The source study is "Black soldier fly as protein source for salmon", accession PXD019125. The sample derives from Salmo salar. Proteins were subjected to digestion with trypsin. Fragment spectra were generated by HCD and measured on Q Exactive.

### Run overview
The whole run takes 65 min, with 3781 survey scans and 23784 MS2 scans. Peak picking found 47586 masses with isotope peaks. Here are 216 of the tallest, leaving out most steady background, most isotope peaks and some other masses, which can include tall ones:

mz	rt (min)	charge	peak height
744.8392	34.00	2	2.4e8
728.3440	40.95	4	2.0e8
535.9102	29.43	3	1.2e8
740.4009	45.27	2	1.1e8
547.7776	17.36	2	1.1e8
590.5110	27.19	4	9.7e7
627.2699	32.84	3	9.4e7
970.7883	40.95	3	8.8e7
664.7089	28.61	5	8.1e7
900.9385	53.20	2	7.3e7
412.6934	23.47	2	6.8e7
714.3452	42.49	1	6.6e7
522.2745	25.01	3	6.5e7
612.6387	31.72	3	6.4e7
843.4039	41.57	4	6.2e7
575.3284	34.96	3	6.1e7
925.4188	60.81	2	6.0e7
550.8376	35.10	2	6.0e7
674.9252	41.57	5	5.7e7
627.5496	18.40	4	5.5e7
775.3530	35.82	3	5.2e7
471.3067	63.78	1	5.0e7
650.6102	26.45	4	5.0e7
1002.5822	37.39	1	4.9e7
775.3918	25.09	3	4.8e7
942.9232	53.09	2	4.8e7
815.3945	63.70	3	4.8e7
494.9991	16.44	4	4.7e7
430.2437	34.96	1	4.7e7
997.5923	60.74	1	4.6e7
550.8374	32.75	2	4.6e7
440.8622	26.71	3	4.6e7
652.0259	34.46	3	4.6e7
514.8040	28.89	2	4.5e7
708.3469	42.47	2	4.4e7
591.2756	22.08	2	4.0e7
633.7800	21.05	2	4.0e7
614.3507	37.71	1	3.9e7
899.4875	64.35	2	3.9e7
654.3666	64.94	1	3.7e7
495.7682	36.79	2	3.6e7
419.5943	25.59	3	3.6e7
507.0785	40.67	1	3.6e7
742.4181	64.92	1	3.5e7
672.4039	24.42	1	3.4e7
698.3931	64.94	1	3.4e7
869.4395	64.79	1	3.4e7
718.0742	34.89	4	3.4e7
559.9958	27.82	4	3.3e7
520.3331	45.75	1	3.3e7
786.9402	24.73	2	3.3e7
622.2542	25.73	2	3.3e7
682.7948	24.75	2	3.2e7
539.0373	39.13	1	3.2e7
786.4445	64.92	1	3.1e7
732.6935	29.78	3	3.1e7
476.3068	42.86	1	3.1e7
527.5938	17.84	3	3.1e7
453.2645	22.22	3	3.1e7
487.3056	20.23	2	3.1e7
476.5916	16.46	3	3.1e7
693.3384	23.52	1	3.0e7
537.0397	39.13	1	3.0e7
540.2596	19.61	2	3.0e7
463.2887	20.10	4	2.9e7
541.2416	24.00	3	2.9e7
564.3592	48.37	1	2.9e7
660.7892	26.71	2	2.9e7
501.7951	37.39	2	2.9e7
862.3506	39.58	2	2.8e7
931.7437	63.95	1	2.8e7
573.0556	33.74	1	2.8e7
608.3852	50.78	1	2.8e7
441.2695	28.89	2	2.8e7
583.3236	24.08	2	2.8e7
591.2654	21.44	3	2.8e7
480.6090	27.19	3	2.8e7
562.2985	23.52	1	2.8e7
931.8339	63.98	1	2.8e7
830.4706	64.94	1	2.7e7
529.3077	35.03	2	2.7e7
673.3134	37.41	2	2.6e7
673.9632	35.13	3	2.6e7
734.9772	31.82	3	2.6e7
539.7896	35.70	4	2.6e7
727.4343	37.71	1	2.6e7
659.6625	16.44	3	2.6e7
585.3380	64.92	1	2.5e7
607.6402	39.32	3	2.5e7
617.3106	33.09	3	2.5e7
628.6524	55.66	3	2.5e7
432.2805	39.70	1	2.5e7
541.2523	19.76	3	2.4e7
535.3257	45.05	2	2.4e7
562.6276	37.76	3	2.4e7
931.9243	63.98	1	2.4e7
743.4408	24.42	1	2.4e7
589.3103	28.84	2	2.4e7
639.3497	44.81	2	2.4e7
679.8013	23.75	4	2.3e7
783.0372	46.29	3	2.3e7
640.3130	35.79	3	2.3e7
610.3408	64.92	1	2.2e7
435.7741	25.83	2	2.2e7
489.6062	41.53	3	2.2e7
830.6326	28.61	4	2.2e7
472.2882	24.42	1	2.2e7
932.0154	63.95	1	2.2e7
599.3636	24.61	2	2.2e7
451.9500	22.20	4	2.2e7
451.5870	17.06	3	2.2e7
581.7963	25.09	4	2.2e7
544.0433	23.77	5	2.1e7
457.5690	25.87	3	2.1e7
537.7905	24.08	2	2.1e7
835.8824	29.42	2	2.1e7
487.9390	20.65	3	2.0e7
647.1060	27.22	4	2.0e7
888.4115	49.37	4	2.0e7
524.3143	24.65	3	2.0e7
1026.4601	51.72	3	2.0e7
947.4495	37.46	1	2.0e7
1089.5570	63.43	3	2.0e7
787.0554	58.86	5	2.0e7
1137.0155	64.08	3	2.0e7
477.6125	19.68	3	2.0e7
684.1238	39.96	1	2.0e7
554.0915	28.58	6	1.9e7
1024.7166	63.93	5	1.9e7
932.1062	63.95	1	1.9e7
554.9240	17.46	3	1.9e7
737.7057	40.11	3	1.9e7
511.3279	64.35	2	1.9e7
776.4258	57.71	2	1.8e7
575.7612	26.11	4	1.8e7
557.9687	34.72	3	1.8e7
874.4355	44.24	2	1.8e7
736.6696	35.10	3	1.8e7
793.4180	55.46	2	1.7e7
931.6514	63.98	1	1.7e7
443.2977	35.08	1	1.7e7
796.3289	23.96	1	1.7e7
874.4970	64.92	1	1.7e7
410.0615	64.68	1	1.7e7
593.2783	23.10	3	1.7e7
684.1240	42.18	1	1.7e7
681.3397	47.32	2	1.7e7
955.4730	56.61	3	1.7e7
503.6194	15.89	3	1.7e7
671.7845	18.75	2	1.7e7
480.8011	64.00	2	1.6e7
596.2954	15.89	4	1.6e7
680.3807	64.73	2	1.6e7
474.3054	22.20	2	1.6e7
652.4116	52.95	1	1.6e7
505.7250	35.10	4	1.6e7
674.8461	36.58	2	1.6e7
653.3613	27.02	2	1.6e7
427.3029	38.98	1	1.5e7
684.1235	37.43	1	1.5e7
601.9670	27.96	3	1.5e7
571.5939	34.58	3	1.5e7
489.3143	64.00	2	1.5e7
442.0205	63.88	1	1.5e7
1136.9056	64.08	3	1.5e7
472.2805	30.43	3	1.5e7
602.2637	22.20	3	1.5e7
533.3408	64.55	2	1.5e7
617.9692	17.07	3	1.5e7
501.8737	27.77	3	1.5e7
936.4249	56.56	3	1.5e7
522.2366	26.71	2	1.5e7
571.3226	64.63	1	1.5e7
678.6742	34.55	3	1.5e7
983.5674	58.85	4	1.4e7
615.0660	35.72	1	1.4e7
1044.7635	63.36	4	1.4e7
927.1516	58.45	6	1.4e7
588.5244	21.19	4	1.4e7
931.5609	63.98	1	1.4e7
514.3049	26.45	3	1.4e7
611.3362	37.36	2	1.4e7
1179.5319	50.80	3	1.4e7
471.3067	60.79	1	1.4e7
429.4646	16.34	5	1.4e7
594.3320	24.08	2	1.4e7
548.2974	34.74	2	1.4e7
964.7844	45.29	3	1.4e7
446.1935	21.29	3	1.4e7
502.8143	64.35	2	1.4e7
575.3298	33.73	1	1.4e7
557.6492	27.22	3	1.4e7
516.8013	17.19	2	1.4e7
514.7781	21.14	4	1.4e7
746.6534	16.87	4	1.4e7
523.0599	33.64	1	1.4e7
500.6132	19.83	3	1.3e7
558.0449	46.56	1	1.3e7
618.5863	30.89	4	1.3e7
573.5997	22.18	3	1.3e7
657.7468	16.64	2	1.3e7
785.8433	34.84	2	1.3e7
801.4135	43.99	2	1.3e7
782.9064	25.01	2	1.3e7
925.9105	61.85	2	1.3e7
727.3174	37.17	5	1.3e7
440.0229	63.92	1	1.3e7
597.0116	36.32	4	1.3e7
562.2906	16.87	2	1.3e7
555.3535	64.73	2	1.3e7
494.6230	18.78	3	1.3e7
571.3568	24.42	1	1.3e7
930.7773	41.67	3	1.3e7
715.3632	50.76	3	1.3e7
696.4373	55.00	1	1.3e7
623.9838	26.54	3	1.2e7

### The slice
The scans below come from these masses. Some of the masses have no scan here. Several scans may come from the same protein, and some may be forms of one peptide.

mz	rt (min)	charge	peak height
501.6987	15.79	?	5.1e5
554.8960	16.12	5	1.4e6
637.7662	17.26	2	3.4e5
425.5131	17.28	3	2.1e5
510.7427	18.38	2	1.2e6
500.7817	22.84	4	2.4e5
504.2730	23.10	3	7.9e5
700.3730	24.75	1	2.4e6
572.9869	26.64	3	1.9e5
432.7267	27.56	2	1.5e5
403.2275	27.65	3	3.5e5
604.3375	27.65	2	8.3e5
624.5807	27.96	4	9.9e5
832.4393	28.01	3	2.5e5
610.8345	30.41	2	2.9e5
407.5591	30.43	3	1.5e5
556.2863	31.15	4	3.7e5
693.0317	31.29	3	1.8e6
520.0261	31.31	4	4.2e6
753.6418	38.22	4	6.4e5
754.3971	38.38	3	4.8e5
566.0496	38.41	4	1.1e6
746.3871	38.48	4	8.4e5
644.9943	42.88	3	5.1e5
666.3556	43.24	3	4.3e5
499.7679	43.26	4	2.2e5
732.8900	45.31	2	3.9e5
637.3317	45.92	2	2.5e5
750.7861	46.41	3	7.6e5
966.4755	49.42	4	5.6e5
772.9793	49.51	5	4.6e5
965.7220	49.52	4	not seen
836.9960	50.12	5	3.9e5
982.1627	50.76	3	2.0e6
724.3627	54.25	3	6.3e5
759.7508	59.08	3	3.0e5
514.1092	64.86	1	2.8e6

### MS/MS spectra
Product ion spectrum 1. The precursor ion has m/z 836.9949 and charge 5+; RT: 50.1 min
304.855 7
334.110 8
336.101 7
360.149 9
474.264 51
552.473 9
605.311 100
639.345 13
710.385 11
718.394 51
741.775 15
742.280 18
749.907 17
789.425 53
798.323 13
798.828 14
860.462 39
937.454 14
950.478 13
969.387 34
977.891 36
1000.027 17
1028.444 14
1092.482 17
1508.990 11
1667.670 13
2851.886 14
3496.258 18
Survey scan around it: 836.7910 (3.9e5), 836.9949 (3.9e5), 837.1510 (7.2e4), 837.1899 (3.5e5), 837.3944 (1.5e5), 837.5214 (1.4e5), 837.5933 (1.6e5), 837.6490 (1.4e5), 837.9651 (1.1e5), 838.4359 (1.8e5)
Marked peaks:
ion	m/z
internal SQSG	360.149
y4	474.264
y5	605.311
internal PKGQDL	639.345
y6	718.394
b12^2+	741.775
b12^2+ 13C	742.280
y14^2+	749.907
y7	789.425
b13^2+	798.323
b13^2+ 13C	798.828
y8	860.462
b8	969.387
b17^2+	977.891
Peptide matches:
1. NHDNEVMEMHNMISQSGVQVDVDAPKGQDLAAIMAEVR via the M+2 peak - very likely
From: a variant or close relative of Keratin, type I cytoskeletal 18 isoform X1 (LOC106566972, A0A1S3LJY3)

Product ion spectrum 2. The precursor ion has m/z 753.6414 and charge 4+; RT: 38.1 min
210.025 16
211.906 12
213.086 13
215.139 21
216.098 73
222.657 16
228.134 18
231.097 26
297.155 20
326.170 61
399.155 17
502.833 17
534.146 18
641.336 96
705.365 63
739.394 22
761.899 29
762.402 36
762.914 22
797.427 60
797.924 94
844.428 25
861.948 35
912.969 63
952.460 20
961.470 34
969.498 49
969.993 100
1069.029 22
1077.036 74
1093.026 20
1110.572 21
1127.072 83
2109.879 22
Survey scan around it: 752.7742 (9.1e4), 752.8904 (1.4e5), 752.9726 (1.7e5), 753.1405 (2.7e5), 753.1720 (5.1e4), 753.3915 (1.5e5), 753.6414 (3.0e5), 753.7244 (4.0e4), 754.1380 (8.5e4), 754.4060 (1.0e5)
Marked peaks:
ion	m/z
b2	215.139
y3^2+	222.657
b3-H2O	326.170
y11^2+	641.336
y12^2+	705.365
b7-H2O	739.394
y13^2+	761.899
y13^2+ 13C	762.402
y14^2+	797.427
y14^2+ 13C	797.924
y15^2+	861.948
y17^2+	969.498
y17^2+ 13C	969.993
y19^2+	1077.036
Peptide matches:
1. ITEVQSVVSQNTEALQGAHTEINDLRR via the M+3 peak - very likely
From: Keratin, type I cytoskeletal 18 isoform X1 (LOC106566972, A0A1S3LJY3) (or a close relative)

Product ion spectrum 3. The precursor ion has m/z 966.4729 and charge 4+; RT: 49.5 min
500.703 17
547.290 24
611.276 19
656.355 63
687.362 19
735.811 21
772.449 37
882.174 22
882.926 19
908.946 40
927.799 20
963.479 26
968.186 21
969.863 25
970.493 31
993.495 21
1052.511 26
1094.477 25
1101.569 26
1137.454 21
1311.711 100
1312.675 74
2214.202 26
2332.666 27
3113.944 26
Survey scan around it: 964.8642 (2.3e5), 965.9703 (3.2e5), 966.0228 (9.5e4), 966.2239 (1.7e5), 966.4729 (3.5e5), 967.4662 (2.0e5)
Marked peaks:
ion	m/z
y12^2+	656.355
y7	772.449
b19^2+	1094.477
y10	1101.569
y12	1311.711
Peptide matches:
1. IDKSDYMVGSYGPRPNEYDFLTPLEEAPKGMLAR via the M+3 peak - toss-up
From: Rho GDP-dissociation inhibitor 1 (LOC106588090, A0A1S3PX71), if the peptide is right

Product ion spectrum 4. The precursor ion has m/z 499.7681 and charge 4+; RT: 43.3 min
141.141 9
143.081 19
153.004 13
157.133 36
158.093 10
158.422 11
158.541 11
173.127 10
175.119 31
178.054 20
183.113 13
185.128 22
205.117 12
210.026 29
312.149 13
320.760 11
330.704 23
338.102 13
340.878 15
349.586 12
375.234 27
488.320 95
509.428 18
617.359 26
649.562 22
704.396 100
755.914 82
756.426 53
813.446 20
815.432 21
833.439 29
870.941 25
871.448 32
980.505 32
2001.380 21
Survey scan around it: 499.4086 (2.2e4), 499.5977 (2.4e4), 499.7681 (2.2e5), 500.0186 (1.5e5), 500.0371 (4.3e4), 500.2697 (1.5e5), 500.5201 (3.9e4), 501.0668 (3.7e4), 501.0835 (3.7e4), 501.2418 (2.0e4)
Marked peaks:
ion	m/z
internal AA	143.081
a2	157.133
y1-NH3	158.093
y1	175.119
b2	185.128
y3	375.234
y4	488.320
y5	617.359
y6	704.396
y12^2+	755.914
y13^2+	813.446
y7-H2O	815.432
y7	833.439
y14^2+	870.941
b8-NH3	871.448
y8	980.505
Peptide matches:
1. LAADDFRVKFESELSIR - near certain
From: Keratin, type I cytoskeletal 18 isoform X1 (LOC106566972, A0A1S3LJY3) (or a close relative)

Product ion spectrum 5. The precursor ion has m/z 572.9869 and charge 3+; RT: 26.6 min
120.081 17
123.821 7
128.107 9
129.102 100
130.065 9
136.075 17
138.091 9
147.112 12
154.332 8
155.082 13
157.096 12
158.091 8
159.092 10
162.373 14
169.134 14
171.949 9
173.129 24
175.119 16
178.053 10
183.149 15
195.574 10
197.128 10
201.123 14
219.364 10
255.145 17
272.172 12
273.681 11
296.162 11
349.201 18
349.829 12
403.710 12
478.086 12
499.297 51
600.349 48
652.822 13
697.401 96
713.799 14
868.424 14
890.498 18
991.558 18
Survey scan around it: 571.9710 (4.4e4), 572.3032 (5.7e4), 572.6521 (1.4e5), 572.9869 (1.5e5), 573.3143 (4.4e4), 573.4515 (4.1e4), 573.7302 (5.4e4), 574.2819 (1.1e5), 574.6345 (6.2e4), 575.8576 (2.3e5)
Marked peaks:
ion	m/z
internal GV-CO	129.102
imm(Y)	136.075
internal GV	157.096
y1-NH3	158.091
internal VP-CO	169.134
a2	173.129
y1	175.119
internal VP	197.128
b2	201.123
y2-NH3	255.145
y2	272.172
y7^2+	349.201
y5	499.297
y6	600.349
y7	697.401
Peptide matches:
1. VTTSRIPYTPTAGVPR via the M+1 peak - very likely
From: UDP-glucose 6-dehydrogenase (LOC106594447, A0ABM3ECJ3)

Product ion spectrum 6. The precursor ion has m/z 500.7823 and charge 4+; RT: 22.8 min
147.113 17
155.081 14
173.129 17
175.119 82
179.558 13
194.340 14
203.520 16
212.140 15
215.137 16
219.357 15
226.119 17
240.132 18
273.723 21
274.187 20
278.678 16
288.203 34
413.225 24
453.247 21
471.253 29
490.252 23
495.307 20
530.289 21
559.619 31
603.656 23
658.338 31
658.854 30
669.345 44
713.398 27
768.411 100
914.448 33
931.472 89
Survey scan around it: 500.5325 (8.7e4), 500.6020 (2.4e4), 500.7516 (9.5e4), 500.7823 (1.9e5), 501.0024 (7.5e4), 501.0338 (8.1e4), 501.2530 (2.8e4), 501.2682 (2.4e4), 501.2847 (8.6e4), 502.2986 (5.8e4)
Marked peaks:
ion	m/z
y1	175.119
y3	413.225
b4-H2O	453.247
b4	471.253
y8^2+	530.289
y11^2+	658.854
y5	669.345
y6	768.411
y7-NH3	914.448
y7	931.472
Peptide matches:
1. VNKEIVSGLKYVQQTHR via the M+1 peak - near certain
From: Rho GDP-dissociation inhibitor 1 (LOC106588090, A0A1S3PX71)

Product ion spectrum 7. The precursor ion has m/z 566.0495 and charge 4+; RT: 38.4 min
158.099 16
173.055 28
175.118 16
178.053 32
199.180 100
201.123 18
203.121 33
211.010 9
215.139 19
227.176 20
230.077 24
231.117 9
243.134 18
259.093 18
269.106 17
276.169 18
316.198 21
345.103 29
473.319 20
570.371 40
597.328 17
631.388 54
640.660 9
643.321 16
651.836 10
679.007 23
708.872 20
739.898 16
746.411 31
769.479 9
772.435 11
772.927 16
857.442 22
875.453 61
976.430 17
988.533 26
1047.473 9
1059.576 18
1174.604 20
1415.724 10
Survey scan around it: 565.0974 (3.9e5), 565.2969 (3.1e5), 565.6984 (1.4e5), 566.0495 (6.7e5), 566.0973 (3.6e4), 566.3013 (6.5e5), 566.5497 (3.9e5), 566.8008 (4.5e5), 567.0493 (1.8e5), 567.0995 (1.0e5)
Marked peaks:
ion	m/z
internal DG	173.055
a2	199.180
internal TV	201.123
internal LE-CO	215.139
b2	227.176
internal DGG	230.077
internal LE	243.134
internal FK	276.169
y5^2+	316.198
internal DGGD	345.103
y5	631.388
y17^3+	640.660
y11-NH3^2+	643.321
y11^2+	651.836
y18^3+	679.007
y6	746.411
y13^2+	772.435
y7-H2O	857.442
y7	875.453
y8	988.533
y9	1059.576
y10	1174.604
y12	1415.724
Peptide matches:
1. LLDGGDFKLQDALEDQRTVK - near certain
From: Keratin, type I cytoskeletal 18 isoform X1 (LOC106566972, A0A1S3LJY3) (or a close relative)

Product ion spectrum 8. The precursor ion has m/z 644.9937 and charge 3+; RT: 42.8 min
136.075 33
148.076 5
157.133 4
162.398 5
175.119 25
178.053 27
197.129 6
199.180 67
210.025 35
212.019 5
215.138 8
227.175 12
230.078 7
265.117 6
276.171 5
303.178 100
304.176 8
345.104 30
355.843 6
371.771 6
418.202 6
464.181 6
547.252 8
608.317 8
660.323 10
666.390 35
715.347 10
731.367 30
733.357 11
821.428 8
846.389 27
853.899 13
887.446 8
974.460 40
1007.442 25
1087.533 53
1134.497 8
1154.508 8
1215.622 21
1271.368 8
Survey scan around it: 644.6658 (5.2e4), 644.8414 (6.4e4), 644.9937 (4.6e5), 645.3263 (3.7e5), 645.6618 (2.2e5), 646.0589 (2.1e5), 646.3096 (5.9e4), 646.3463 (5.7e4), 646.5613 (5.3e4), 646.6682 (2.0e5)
Against scan 7, the neutral mass is about 328.21 Da lighter. Recurring here: that scan's b2. Shifted by that mass: that scan's y5 to 303.178 (y2 here), y6 to 418.202 (y3 here), y7 to 547.252 (y4 here), y8 to 660.323 (y5 here), y9 to 731.367 (y6 here).
Marked peaks:
ion	m/z
y1	175.119
a2	199.180
b2	227.175
internal DGG	230.078
y4-H2O^2+	265.117
internal FK	276.171
y2	303.178
internal DGGD	345.104
y3	418.202
y4	547.252
y10^2+	608.317
y5	660.323
y6	731.367
y7	846.389
y15^2+	853.899
y8	974.460
y9	1087.533
y10	1215.622
Peptide matches:
1. LLDGGDFKLQDALEDQR - near certain
From: Keratin, type I cytoskeletal 18 isoform X1 (LOC106566972, A0A1S3LJY3) (or a close relative)

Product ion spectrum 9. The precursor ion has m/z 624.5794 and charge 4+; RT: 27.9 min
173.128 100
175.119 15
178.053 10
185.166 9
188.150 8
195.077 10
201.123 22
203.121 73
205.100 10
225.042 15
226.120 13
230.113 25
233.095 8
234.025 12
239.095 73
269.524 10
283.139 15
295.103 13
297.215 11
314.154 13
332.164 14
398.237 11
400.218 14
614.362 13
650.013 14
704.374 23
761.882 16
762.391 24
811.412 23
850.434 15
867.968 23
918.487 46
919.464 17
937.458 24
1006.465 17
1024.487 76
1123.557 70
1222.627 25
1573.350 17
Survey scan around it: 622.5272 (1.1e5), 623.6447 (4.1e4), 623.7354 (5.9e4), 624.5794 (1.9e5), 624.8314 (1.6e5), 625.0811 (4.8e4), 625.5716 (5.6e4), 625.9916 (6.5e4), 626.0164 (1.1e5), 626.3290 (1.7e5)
Marked peaks:
ion	m/z
internal TV-CO	173.128
y1	175.119
internal TV	201.123
a2	203.121
internal MT-CO	205.100
internal TQ	230.113
internal MT	233.095
b3-H2O	314.154
b3	332.164
internal VDGK	400.218
y13^2+	704.374
y14^2+	761.882
y7	850.434
y16^2+	867.968
y17^2+	918.487
y8	937.458
y9	1024.487
y10	1123.557
y11	1222.627
Peptide matches:
1. VMTVTQTLVDGKVVSSSTETKER - near certain
From: Keratin, type I cytoskeletal 18 isoform X1 (LOC106566972, A0A1S3LJY3) (or a close relative)

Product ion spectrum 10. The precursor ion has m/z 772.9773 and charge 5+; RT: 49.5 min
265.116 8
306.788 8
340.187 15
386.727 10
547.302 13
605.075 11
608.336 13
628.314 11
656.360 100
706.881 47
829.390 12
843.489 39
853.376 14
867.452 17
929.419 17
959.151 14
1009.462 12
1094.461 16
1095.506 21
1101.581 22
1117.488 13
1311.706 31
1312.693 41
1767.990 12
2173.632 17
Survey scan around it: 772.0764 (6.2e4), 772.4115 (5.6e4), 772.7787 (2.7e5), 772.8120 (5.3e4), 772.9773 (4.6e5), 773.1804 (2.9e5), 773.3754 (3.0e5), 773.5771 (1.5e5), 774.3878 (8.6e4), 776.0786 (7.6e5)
Marked peaks:
ion	m/z
b3-NH3	340.187
y7^2+	386.727
y5	547.302
y12^2+	656.360
y13^2+	706.881
y8	843.489
b7	853.376
b9	1009.462
y10	1101.581
y12	1311.706
Peptide matches:
1. IDKSDYMVGSYGPRPNEYDFLTPLEEAPKGMLAR via the M+1 peak - toss-up
2. IDKSDYMVGSYGPRPN(+0.98)EYDFLTPLEEAPKGMLAR - long shot
The extra dalton could be deamidation or an isotope peak.
From: Rho GDP-dissociation inhibitor 1 (LOC106588090, A0A1S3PX71), if the peptide is right

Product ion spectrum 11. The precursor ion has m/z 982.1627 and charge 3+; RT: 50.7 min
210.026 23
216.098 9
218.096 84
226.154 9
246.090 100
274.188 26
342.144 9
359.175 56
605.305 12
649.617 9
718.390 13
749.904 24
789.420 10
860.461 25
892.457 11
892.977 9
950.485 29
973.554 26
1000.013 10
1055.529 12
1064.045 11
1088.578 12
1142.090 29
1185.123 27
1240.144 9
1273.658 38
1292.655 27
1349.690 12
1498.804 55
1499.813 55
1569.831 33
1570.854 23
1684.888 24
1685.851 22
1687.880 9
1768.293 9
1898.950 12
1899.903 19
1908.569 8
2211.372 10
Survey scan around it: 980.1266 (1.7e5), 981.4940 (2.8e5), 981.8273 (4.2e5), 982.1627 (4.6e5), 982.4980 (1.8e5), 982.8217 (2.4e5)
Marked peaks:
ion	m/z
internal SQ	216.098
a2	218.096
internal PK	226.154
b2	246.090
y2	274.188
b3-NH3	342.144
b3	359.175
y5	605.305
y6	718.390
y14^2+	749.904
y7	789.420
y8	860.461
y17^2+	892.457
y9	973.554
y10	1088.578
y23^2+	1185.123
y24-H2O^2+	1240.144
y12	1273.658
y25^2+	1292.655
y14	1498.804
y14 13C	1499.813
y15	1569.831
y16	1684.888
y18	1898.950
Peptide matches:
1. NMISQSGVQVDVDAPKGQDLAAIMAEVR via the M+2 peak - near certain
From: Keratin, type I cytoskeletal 18 isoform X1 (LOC106566972, A0A1S3LJY3) (or a close relative)

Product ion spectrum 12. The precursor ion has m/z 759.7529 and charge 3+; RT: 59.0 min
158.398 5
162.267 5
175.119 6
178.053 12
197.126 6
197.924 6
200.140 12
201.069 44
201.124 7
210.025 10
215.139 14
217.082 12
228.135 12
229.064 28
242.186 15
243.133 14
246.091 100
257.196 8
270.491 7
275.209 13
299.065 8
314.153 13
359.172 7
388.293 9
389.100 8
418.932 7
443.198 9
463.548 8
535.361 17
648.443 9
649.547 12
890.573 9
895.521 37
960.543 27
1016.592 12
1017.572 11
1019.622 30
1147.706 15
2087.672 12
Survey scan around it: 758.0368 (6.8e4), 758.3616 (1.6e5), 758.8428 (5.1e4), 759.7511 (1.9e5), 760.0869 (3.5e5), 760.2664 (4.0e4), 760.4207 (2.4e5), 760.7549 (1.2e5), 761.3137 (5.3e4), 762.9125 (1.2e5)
Marked peaks:
ion	m/z
internal NL-CO	200.140
internal LE-CO	215.139
internal ES	217.082
internal NL	228.135
b2-NH3	229.064
internal LK	242.186
internal LE	243.133
b2	246.091
y2-H2O	257.196
y2	275.209
b3	359.172
y3	388.293
y4	535.361
y5	648.443
y7	890.573
y15^2+	895.521
y17^2+	1016.592
y8	1019.622
y9	1147.706
Peptide matches:
1. MNLESEIEALKEELIFLKK - near certain
From: a variant or close relative of Keratin, type I cytoskeletal 18 isoform X1 (LOC106566972, A0A1S3LJY3)

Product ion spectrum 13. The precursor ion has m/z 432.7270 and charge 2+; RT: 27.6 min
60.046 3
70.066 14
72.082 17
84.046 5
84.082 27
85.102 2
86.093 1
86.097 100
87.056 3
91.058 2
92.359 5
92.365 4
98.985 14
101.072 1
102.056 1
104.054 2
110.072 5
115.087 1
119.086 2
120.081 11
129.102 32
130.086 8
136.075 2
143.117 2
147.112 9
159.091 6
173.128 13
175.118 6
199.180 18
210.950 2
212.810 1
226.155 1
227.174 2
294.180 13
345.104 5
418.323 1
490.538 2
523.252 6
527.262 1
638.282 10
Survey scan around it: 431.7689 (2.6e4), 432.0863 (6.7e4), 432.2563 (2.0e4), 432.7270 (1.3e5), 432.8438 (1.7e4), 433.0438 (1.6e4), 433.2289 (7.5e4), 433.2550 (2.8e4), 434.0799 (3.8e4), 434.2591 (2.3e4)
Marked peaks:
ion	m/z
imm(K-NH3)	84.082
imm(L/I)	86.097
imm(F)	120.081
y1-H2O	129.102
y1-NH3	130.086
y1	147.112
a2	199.180
b2	227.174
y2	294.180
internal DGGD	345.104
y5	523.252
y6	638.282
Peptide matches:
1. LLDGGDFK - toss-up
From: Keratin, type I cytoskeletal 18 isoform X1 (LOC106566972, A0A1S3LJY3) (or a close relative), if the peptide is right

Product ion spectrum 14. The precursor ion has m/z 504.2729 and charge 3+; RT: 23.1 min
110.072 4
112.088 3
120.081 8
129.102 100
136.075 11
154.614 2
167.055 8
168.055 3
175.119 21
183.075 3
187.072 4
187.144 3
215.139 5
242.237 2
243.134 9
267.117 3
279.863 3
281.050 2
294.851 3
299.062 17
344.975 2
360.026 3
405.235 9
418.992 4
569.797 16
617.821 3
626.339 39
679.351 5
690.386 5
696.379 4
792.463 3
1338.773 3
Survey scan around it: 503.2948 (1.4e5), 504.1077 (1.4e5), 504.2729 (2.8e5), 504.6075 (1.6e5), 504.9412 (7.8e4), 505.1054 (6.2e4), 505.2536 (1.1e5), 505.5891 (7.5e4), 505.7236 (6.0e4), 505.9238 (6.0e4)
Marked peaks:
ion	m/z
imm(R-NH3)	112.088
imm(Y)	136.075
y1	175.119
y6^2+	405.235
y9^2+	569.797
y10-NH3^2+	617.821
y10^2+	626.339
y5-NH3	679.351
y11^2+	690.386
y5	696.379
Peptide matches:
1. MKLEAEITTYRR - near certain
From: Keratin, type I cytoskeletal 18 isoform X1 (LOC106566972, A0A1S3LJY3) (or a close relative)

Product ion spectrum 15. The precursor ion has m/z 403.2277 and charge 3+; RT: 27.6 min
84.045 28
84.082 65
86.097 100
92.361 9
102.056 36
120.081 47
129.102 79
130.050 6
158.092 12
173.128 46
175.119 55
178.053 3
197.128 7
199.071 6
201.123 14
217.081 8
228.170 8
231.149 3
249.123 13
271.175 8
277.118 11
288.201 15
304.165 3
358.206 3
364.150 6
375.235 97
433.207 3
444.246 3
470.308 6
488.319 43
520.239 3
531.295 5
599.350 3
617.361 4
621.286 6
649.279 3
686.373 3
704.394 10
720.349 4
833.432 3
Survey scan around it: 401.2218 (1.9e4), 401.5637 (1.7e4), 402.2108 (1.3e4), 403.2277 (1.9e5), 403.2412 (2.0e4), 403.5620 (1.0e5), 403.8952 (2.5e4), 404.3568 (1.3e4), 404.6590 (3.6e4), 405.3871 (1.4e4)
Against scan 4, this peptide measures about 788.38 Da lighter. The peaks in common include that scan's y1, y4, y5 and y6.
Marked peaks:
ion	m/z
imm(E-H2O)	84.045
imm(K-NH3)	84.082
imm(L/I)	86.097
imm(E)	102.056
imm(F)	120.081
y1-NH3	158.092
internal LS-CO	173.128
y1	175.119
internal ES-H2O	199.071
internal LS	201.123
internal ES	217.081
b2	228.170
internal FE-CO	249.123
y2-NH3	271.175
internal FE	277.118
y2	288.201
internal FES	364.150
b3	375.235
y4-H2O	470.308
y4	488.319
y5-H2O	599.350
y5	617.361
y6	704.394
b6	720.349
b7	833.432
Peptide matches:
1. VKFESELSIR - near certain
From: Keratin, type I cytoskeletal 18 isoform X1 (LOC106566972, A0A1S3LJY3) (or a close relative)

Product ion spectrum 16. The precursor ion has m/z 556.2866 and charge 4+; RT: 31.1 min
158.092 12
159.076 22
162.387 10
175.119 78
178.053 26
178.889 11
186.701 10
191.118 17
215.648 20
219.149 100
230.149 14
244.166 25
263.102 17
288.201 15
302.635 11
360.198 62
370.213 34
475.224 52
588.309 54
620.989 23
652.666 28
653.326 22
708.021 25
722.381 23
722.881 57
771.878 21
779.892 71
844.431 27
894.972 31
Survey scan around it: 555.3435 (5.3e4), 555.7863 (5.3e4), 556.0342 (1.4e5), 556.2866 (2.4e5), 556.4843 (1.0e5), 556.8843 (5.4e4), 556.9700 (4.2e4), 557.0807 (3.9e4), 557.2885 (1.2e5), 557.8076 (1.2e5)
Marked peaks:
ion	m/z
y1-NH3	158.092
y1	175.119
a2	219.149
internal TK	230.149
internal FD	263.102
y3	360.198
y4	475.224
y5	588.309
b16^3+	620.989
y12^2+	722.381
y12^2+ 13C	722.881
y13^2+	779.892
Peptide matches:
1. VFDATKDNARLC(+57.02)LQIDNAR via the M+2 peak - very likely
From: Keratin, type I cytoskeletal 18 isoform X1 (LOC106566972, A0A1S3LJY3) (or a close relative)

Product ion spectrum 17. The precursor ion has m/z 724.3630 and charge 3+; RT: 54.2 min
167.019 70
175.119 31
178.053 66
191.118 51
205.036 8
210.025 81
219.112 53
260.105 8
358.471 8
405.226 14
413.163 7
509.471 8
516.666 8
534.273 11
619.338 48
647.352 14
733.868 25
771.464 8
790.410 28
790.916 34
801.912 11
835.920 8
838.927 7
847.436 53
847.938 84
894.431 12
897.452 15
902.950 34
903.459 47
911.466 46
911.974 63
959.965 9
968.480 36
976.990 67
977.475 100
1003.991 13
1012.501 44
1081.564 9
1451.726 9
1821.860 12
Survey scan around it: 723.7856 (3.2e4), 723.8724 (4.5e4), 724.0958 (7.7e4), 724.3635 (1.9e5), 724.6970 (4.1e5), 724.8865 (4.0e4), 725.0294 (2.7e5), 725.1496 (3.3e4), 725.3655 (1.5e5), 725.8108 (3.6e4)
Marked peaks:
ion	m/z
y1	175.119
a2	191.118
b2	219.112
internal MQ	260.105
y3	405.226
y4	534.273
y10^2+	619.338
y5	647.352
y12^2+	733.868
y13^2+	790.410
y13^2+ 13C	790.916
y14-NH3^2+	838.927
y14^2+	847.436
y14^2+ 13C	847.938
y7	897.452
y15-NH3^2+	902.950
y15-NH3^2+ 13C	903.459
y15^2+	911.466
y15^2+ 13C	911.974
y8	968.480
y16^2+	976.990
y17-NH3^2+	1003.991
y17^2+	1012.501
y9	1081.564
Peptide matches:
1. FAMQNLNDRLASYLEMVR - near certain
From: Keratin, type I cytoskeletal 18 isoform X1 (LOC106566972, A0A1S3LJY3) (or a close relative)

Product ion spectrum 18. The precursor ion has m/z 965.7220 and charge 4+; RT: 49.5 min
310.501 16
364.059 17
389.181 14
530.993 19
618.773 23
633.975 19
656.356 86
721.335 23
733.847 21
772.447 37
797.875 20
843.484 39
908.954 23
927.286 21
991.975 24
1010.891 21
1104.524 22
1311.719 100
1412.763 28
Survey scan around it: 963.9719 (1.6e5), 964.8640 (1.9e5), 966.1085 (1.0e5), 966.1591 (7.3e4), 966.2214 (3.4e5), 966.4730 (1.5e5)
Marked peaks:
ion	m/z
y12^2+	656.356
y7	772.447
y8	843.484
y13	1412.763
Peptide matches:
1. IDKSDYMVGSYGPRPNEYDFLTPLEEAPKGMLAR - toss-up
From: Rho GDP-dissociation inhibitor 1 (LOC106588090, A0A1S3PX71), if the peptide is right

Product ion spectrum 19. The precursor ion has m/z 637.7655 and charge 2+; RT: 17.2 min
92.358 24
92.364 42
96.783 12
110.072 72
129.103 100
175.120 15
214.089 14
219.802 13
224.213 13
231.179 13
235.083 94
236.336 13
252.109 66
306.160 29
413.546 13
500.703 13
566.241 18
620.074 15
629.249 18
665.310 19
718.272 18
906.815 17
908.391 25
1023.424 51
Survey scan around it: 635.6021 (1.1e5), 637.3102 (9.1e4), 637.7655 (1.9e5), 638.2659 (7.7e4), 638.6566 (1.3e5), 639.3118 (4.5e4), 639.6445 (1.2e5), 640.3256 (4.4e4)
Marked peaks:
ion	m/z
imm(H)	110.072
y1	175.120
b2-NH3	235.083
b2	252.109
y2	306.160
y4	566.241
precursor-NH3^2+	629.249
y5	665.310
y7	908.391
y8	1023.424
Peptide matches:
1. NHDNEVMEMR - near certain
From: Keratin, type I cytoskeletal 18 isoform X1 (LOC106566972, A0A1S3LJY3) (or a close relative)

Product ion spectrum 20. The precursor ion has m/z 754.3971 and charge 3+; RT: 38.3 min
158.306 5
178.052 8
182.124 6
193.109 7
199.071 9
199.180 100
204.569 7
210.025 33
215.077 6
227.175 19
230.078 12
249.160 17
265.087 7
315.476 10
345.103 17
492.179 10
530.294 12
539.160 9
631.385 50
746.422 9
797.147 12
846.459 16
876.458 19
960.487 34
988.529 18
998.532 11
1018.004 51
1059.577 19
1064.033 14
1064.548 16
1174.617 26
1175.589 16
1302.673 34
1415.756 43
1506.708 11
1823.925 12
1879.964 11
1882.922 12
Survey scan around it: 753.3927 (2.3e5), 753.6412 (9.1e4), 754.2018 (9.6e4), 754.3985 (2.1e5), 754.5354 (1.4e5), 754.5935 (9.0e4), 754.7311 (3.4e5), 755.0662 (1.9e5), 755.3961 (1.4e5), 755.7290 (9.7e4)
The same neutral mass as scan 7, at another charge and at about the same time. The peaks in common include that scan's b2, y5, y6, y8, y9 and y10.
Marked peaks:
ion	m/z
a2	199.180
b2	227.175
internal DGG	230.078
internal DGGD	345.103
y9^2+	530.294
y5	631.385
y6	746.422
y17^2+	960.487
y8	988.529
y18^2+	1018.004
y9	1059.577
y10	1174.617
y11	1302.673
y12	1415.756
Peptide matches:
1. LLDGGDFKLQDALEDQRTVK - very likely
From: Keratin, type I cytoskeletal 18 isoform X1 (LOC106566972, A0A1S3LJY3) (or a close relative)

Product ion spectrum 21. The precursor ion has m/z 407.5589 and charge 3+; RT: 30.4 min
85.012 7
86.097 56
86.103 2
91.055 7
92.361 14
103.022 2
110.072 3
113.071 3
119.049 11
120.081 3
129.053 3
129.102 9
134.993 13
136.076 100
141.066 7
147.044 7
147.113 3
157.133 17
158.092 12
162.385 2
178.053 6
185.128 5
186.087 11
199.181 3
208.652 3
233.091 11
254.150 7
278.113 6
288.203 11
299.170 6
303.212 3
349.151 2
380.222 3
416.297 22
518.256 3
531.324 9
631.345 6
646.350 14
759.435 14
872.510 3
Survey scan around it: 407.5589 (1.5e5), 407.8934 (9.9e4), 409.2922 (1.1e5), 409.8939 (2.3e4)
Marked peaks:
ion	m/z
imm(L/I)	86.097
y1-H2O	129.102
imm(Y)	136.076
y1	147.113
internal AI-CO	157.133
internal NA-CO	158.092
internal AI	185.128
internal NA	186.087
y3^2+	208.652
b2	278.113
internal NAI	299.170
y2	303.212
b3	349.151
y6^2+	380.222
y3	416.297
y4	531.324
y5	646.350
y6	759.435
y7	872.510
Peptide matches:
1. YNAILDDLRK - near certain
From: Keratin, type I cytoskeletal 18 isoform X1 (LOC106566972, A0A1S3LJY3) (or a close relative)

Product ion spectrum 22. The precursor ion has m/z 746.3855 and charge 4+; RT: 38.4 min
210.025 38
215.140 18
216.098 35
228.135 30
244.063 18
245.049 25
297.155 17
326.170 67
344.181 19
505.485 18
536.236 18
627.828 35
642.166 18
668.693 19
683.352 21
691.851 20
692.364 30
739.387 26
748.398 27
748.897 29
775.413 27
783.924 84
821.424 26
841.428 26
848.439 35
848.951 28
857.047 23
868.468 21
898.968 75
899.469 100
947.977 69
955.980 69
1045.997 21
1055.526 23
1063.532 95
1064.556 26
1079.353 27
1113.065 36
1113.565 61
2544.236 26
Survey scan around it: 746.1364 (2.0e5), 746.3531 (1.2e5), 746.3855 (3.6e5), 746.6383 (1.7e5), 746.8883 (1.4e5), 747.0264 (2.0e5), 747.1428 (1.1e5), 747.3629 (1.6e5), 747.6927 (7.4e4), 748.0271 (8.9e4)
Marked peaks:
ion	m/z
b2	215.140
internal QS	216.098
internal VQ	228.135
b3-H2O	326.170
b3	344.181
y11^2+	627.828
y12-NH3^2+	683.352
y12^2+	691.851
b7-H2O	739.387
y13^2+	748.398
y13^2+ 13C	748.897
y21^3+	775.413
y14^2+	783.924
y15^2+	848.439
y16^2+	898.968
y16^2+ 13C	899.469
y17^2+	955.980
y19^2+	1063.532
y20^2+	1113.065
y20^2+ 13C	1113.565
Peptide matches:
1. ITEVQSVVSQNTEALQGAHTEISDLRR via the M+1 peak - very likely
From: a variant or close relative of Keratin, type I cytoskeletal 18 isoform X1 (LOC106566972, A0A1S3LJY3)

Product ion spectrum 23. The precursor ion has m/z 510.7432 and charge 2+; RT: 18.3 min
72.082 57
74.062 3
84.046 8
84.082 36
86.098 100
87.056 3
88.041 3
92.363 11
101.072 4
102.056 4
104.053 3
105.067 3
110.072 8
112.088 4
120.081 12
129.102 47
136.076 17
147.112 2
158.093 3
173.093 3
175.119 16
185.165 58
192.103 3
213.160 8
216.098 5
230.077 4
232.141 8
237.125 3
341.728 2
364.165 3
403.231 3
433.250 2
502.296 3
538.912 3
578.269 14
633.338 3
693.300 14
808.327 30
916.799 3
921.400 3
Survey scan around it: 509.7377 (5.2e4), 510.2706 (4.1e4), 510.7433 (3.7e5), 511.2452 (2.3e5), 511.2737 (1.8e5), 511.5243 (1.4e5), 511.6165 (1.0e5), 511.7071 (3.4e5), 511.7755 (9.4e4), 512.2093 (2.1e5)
Marked peaks:
ion	m/z
imm(V)	72.082
imm(T)	74.062
imm(L/I)	86.098
imm(N)	87.056
imm(D)	88.041
imm(M)	104.053
imm(R-NH3)	112.088
y1-NH3	158.093
y1	175.119
a2	185.165
b2	213.160
internal TN	216.098
y2	232.141
y5	578.269
y6	693.300
y7	808.327
Peptide matches:
1. VIDDTNMGR - near certain
From: Keratin, type I cytoskeletal 18 isoform X1 (LOC106566972, A0A1S3LJY3) (or a close relative)

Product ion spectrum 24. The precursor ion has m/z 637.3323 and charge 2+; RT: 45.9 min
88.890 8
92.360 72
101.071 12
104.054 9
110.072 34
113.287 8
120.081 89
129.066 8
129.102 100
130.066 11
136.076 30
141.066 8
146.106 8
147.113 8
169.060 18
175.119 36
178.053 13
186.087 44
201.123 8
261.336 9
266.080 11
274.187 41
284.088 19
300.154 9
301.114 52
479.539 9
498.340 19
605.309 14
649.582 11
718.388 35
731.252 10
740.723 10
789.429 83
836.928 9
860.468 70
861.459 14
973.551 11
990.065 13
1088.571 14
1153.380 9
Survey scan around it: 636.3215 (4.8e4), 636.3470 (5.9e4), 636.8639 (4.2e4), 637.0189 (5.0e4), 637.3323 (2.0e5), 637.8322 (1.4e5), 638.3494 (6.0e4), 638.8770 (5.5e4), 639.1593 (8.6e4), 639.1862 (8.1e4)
Marked peaks:
ion	m/z
imm(Q)	101.071
imm(M)	104.054
b2-NH3	169.060
y1	175.119
b2	186.087
y2	274.187
b3-NH3	284.088
internal DLA	300.154
b3	301.114
y5	605.309
y6	718.388
y7	789.429
y8	860.468
y9	973.551
y10	1088.571
Peptide matches:
1. GQDLAAIMAEVR - near certain
From: Keratin, type I cytoskeletal 18 isoform X1 (LOC106566972, A0A1S3LJY3) (or a close relative)

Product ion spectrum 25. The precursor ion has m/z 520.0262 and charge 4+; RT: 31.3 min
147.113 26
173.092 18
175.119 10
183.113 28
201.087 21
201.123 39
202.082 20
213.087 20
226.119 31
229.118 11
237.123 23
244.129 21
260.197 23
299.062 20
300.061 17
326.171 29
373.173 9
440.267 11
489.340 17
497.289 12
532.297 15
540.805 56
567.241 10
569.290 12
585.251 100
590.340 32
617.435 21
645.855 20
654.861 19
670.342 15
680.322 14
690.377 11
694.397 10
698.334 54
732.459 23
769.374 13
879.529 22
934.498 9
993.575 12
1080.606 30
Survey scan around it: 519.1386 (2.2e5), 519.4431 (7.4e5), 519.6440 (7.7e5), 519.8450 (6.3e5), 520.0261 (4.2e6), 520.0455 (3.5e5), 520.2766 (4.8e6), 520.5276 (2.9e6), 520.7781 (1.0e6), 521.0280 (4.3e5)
Marked peaks:
ion	m/z
y1	147.113
internal AE-CO	173.092
internal AE	201.087
internal DL-CO	201.123
internal SN	202.082
internal PD	213.087
internal DL	229.118
internal DK	244.129
y2	260.197
internal PDL	326.171
b3	373.173
y7^2+	440.267
y4	489.340
y8^2+	497.289
y9-NH3^2+	532.297
y9^2+	540.805
b5-H2O	567.241
b5	585.251
y10^2+	590.340
y5	617.435
y11-H2O^2+	645.855
y11^2+	654.861
a6	670.342
b6-H2O	680.322
y12^2+	690.377
b6	698.334
y6	732.459
b7	769.374
y7	879.529
y8	993.575
y9	1080.606
Peptide matches:
1. (+42.01)-SDKPDLAEVSNFDKTKLK - near certain
From: Thymosin beta (TYB12, B9EPL4)

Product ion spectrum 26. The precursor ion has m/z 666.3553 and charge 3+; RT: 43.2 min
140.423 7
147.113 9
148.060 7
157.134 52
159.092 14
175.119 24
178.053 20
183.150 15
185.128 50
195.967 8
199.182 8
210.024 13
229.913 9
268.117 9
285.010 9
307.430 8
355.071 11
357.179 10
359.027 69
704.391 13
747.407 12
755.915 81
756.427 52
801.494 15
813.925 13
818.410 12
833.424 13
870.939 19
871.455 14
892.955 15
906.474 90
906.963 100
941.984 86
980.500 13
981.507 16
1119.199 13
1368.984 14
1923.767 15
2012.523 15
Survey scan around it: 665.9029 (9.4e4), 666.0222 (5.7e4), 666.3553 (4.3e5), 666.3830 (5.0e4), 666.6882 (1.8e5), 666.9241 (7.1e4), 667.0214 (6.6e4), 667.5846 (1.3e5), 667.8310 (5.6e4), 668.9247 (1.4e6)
Marked peaks:
ion	m/z
a2	157.134
y1	175.119
b2	185.128
y6	704.391
y12-NH3^2+	747.407
y12^2+	755.915
y7	833.424
y14^2+	870.939
y15^2+	906.474
y16^2+	941.984
y8	980.500
y8 13C	981.507
Peptide matches:
1. LAADDFRVKFESELSIR via the M+1 peak - near certain
From: Keratin, type I cytoskeletal 18 isoform X1 (LOC106566972, A0A1S3LJY3) (or a close relative)

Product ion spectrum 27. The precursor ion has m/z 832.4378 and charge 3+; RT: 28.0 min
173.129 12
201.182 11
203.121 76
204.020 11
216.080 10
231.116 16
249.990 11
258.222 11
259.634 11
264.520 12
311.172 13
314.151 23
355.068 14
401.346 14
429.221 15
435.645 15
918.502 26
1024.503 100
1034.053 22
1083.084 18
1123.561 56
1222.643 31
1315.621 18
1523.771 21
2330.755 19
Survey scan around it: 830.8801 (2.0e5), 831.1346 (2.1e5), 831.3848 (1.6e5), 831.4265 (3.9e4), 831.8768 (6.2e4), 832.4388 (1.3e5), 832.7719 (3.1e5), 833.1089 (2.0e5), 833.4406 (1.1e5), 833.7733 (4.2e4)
Same neutral mass as scan 9, in a different charge state and at about the same time. Recurring here: scan 9's y9, y10, y11 and y17^2+.
Marked peaks:
ion	m/z
a2	203.121
b2	231.116
y17^2+	918.502
y9	1024.503
y10	1123.561
y11	1222.643
Peptide matches:
1. VMTVTQTLVDGKVVSSSTETKER - toss-up
From: Keratin, type I cytoskeletal 18 isoform X1 (LOC106566972, A0A1S3LJY3) (or a close relative), if the peptide is right

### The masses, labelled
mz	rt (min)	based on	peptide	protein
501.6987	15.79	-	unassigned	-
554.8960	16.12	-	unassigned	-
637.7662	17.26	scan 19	NHDNEVMEMR	Keratin, type I cytoskeletal 18 isoform X1 (A0A1S3LJY3) (or a close relative)
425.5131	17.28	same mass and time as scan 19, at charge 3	NHDNEVMEMR	Keratin, type I cytoskeletal 18 isoform X1 (A0A1S3LJY3) (or a close relative)
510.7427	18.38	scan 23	VIDDTNMGR	Keratin, type I cytoskeletal 18 isoform X1 (A0A1S3LJY3) (or a close relative)
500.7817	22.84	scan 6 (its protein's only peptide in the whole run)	VNKEIVSGLKYVQQTHR via the M+1 peak	Rho GDP-dissociation inhibitor 1 (A0A1S3PX71) (rests on one peptide)
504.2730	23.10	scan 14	MKLEAEITTYRR	Keratin, type I cytoskeletal 18 isoform X1 (A0A1S3LJY3) (or a close relative)
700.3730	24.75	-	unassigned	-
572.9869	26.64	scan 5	VTTSRIPYTPTAGVPR via the M+1 peak	UDP-glucose 6-dehydrogenase (A0ABM3ECJ3)
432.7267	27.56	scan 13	LLDGGDFK (uncertain)	Keratin, type I cytoskeletal 18 isoform X1 (A0A1S3LJY3) (or a close relative), if the peptide is right
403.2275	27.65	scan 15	VKFESELSIR	Keratin, type I cytoskeletal 18 isoform X1 (A0A1S3LJY3) (or a close relative)
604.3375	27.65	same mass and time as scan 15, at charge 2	VKFESELSIR	Keratin, type I cytoskeletal 18 isoform X1 (A0A1S3LJY3) (or a close relative)
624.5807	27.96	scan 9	VMTVTQTLVDGKVVSSSTETKER	Keratin, type I cytoskeletal 18 isoform X1 (A0A1S3LJY3) (or a close relative)
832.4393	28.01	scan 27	VMTVTQTLVDGKVVSSSTETKER (uncertain)	Keratin, type I cytoskeletal 18 isoform X1 (A0A1S3LJY3) (or a close relative), if the peptide is right
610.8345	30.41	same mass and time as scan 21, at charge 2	YNAILDDLRK	Keratin, type I cytoskeletal 18 isoform X1 (A0A1S3LJY3) (or a close relative)
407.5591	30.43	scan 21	YNAILDDLRK	Keratin, type I cytoskeletal 18 isoform X1 (A0A1S3LJY3) (or a close relative)
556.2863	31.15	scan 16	VFDATKDNARLC(+57.02)LQIDNAR via the M+2 peak	Keratin, type I cytoskeletal 18 isoform X1 (A0A1S3LJY3) (or a close relative)
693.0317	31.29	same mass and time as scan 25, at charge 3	(+42.01)-SDKPDLAEVSNFDKTKLK	TYB12
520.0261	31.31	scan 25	(+42.01)-SDKPDLAEVSNFDKTKLK	TYB12
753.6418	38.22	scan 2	ITEVQSVVSQNTEALQGAHTEINDLRR via the M+3 peak	Keratin, type I cytoskeletal 18 isoform X1 (A0A1S3LJY3) (or a close relative)
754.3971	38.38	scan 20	LLDGGDFKLQDALEDQRTVK	Keratin, type I cytoskeletal 18 isoform X1 (A0A1S3LJY3) (or a close relative)
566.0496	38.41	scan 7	LLDGGDFKLQDALEDQRTVK	Keratin, type I cytoskeletal 18 isoform X1 (A0A1S3LJY3) (or a close relative)
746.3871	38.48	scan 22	ITEVQSVVSQNTEALQGAHTEISDLRR via the M+1 peak	a variant or close relative of Keratin, type I cytoskeletal 18 isoform X1 (A0A1S3LJY3)
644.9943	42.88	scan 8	LLDGGDFKLQDALEDQR	Keratin, type I cytoskeletal 18 isoform X1 (A0A1S3LJY3) (or a close relative)
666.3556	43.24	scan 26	LAADDFRVKFESELSIR via the M+1 peak	Keratin, type I cytoskeletal 18 isoform X1 (A0A1S3LJY3) (or a close relative)
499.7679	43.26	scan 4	LAADDFRVKFESELSIR	Keratin, type I cytoskeletal 18 isoform X1 (A0A1S3LJY3) (or a close relative)
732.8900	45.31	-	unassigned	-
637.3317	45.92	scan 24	GQDLAAIMAEVR	Keratin, type I cytoskeletal 18 isoform X1 (A0A1S3LJY3) (or a close relative)
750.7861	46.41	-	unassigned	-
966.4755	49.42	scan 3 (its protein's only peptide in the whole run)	IDKSDYMVGSYGPRPNEYDFLTPLEEAPKGMLAR via the M+3 peak (uncertain)	Rho GDP-dissociation inhibitor 1 (A0A1S3PX71), if the peptide is right (rests on one peptide)
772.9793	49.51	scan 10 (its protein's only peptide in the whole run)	IDKSDYMVGSYGPRPNEYDFLTPLEEAPKGMLAR via the M+1 peak (only a guess)	Rho GDP-dissociation inhibitor 1 (A0A1S3PX71), if the peptide is right (rests on one peptide)
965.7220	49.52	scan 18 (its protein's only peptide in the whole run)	IDKSDYMVGSYGPRPNEYDFLTPLEEAPKGMLAR (uncertain)	Rho GDP-dissociation inhibitor 1 (A0A1S3PX71), if the peptide is right (rests on one peptide)
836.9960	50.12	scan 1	NHDNEVMEMHNMISQSGVQVDVDAPKGQDLAAIMAEVR via the M+2 peak	a variant or close relative of Keratin, type I cytoskeletal 18 isoform X1 (A0A1S3LJY3)
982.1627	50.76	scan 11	NMISQSGVQVDVDAPKGQDLAAIMAEVR via the M+2 peak	Keratin, type I cytoskeletal 18 isoform X1 (A0A1S3LJY3) (or a close relative)
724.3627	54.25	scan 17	FAMQNLNDRLASYLEMVR	Keratin, type I cytoskeletal 18 isoform X1 (A0A1S3LJY3) (or a close relative)
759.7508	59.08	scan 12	MNLESEIEALKEELIFLKK	a variant or close relative of Keratin, type I cytoskeletal 18 isoform X1 (A0A1S3LJY3)
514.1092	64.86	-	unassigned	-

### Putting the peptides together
- Scans 1, 2, 4, 7, 8, 9, 11, 12, 14, 15, 16, 17, 19, 20, 21, 22, 23, 24 and 26: 17 peptides of Keratin, type I cytoskeletal 18 isoform X1 (LOC106566972, A0A1S3LJY3) or of its close relatives. Scans 13 and 27 may belong here too.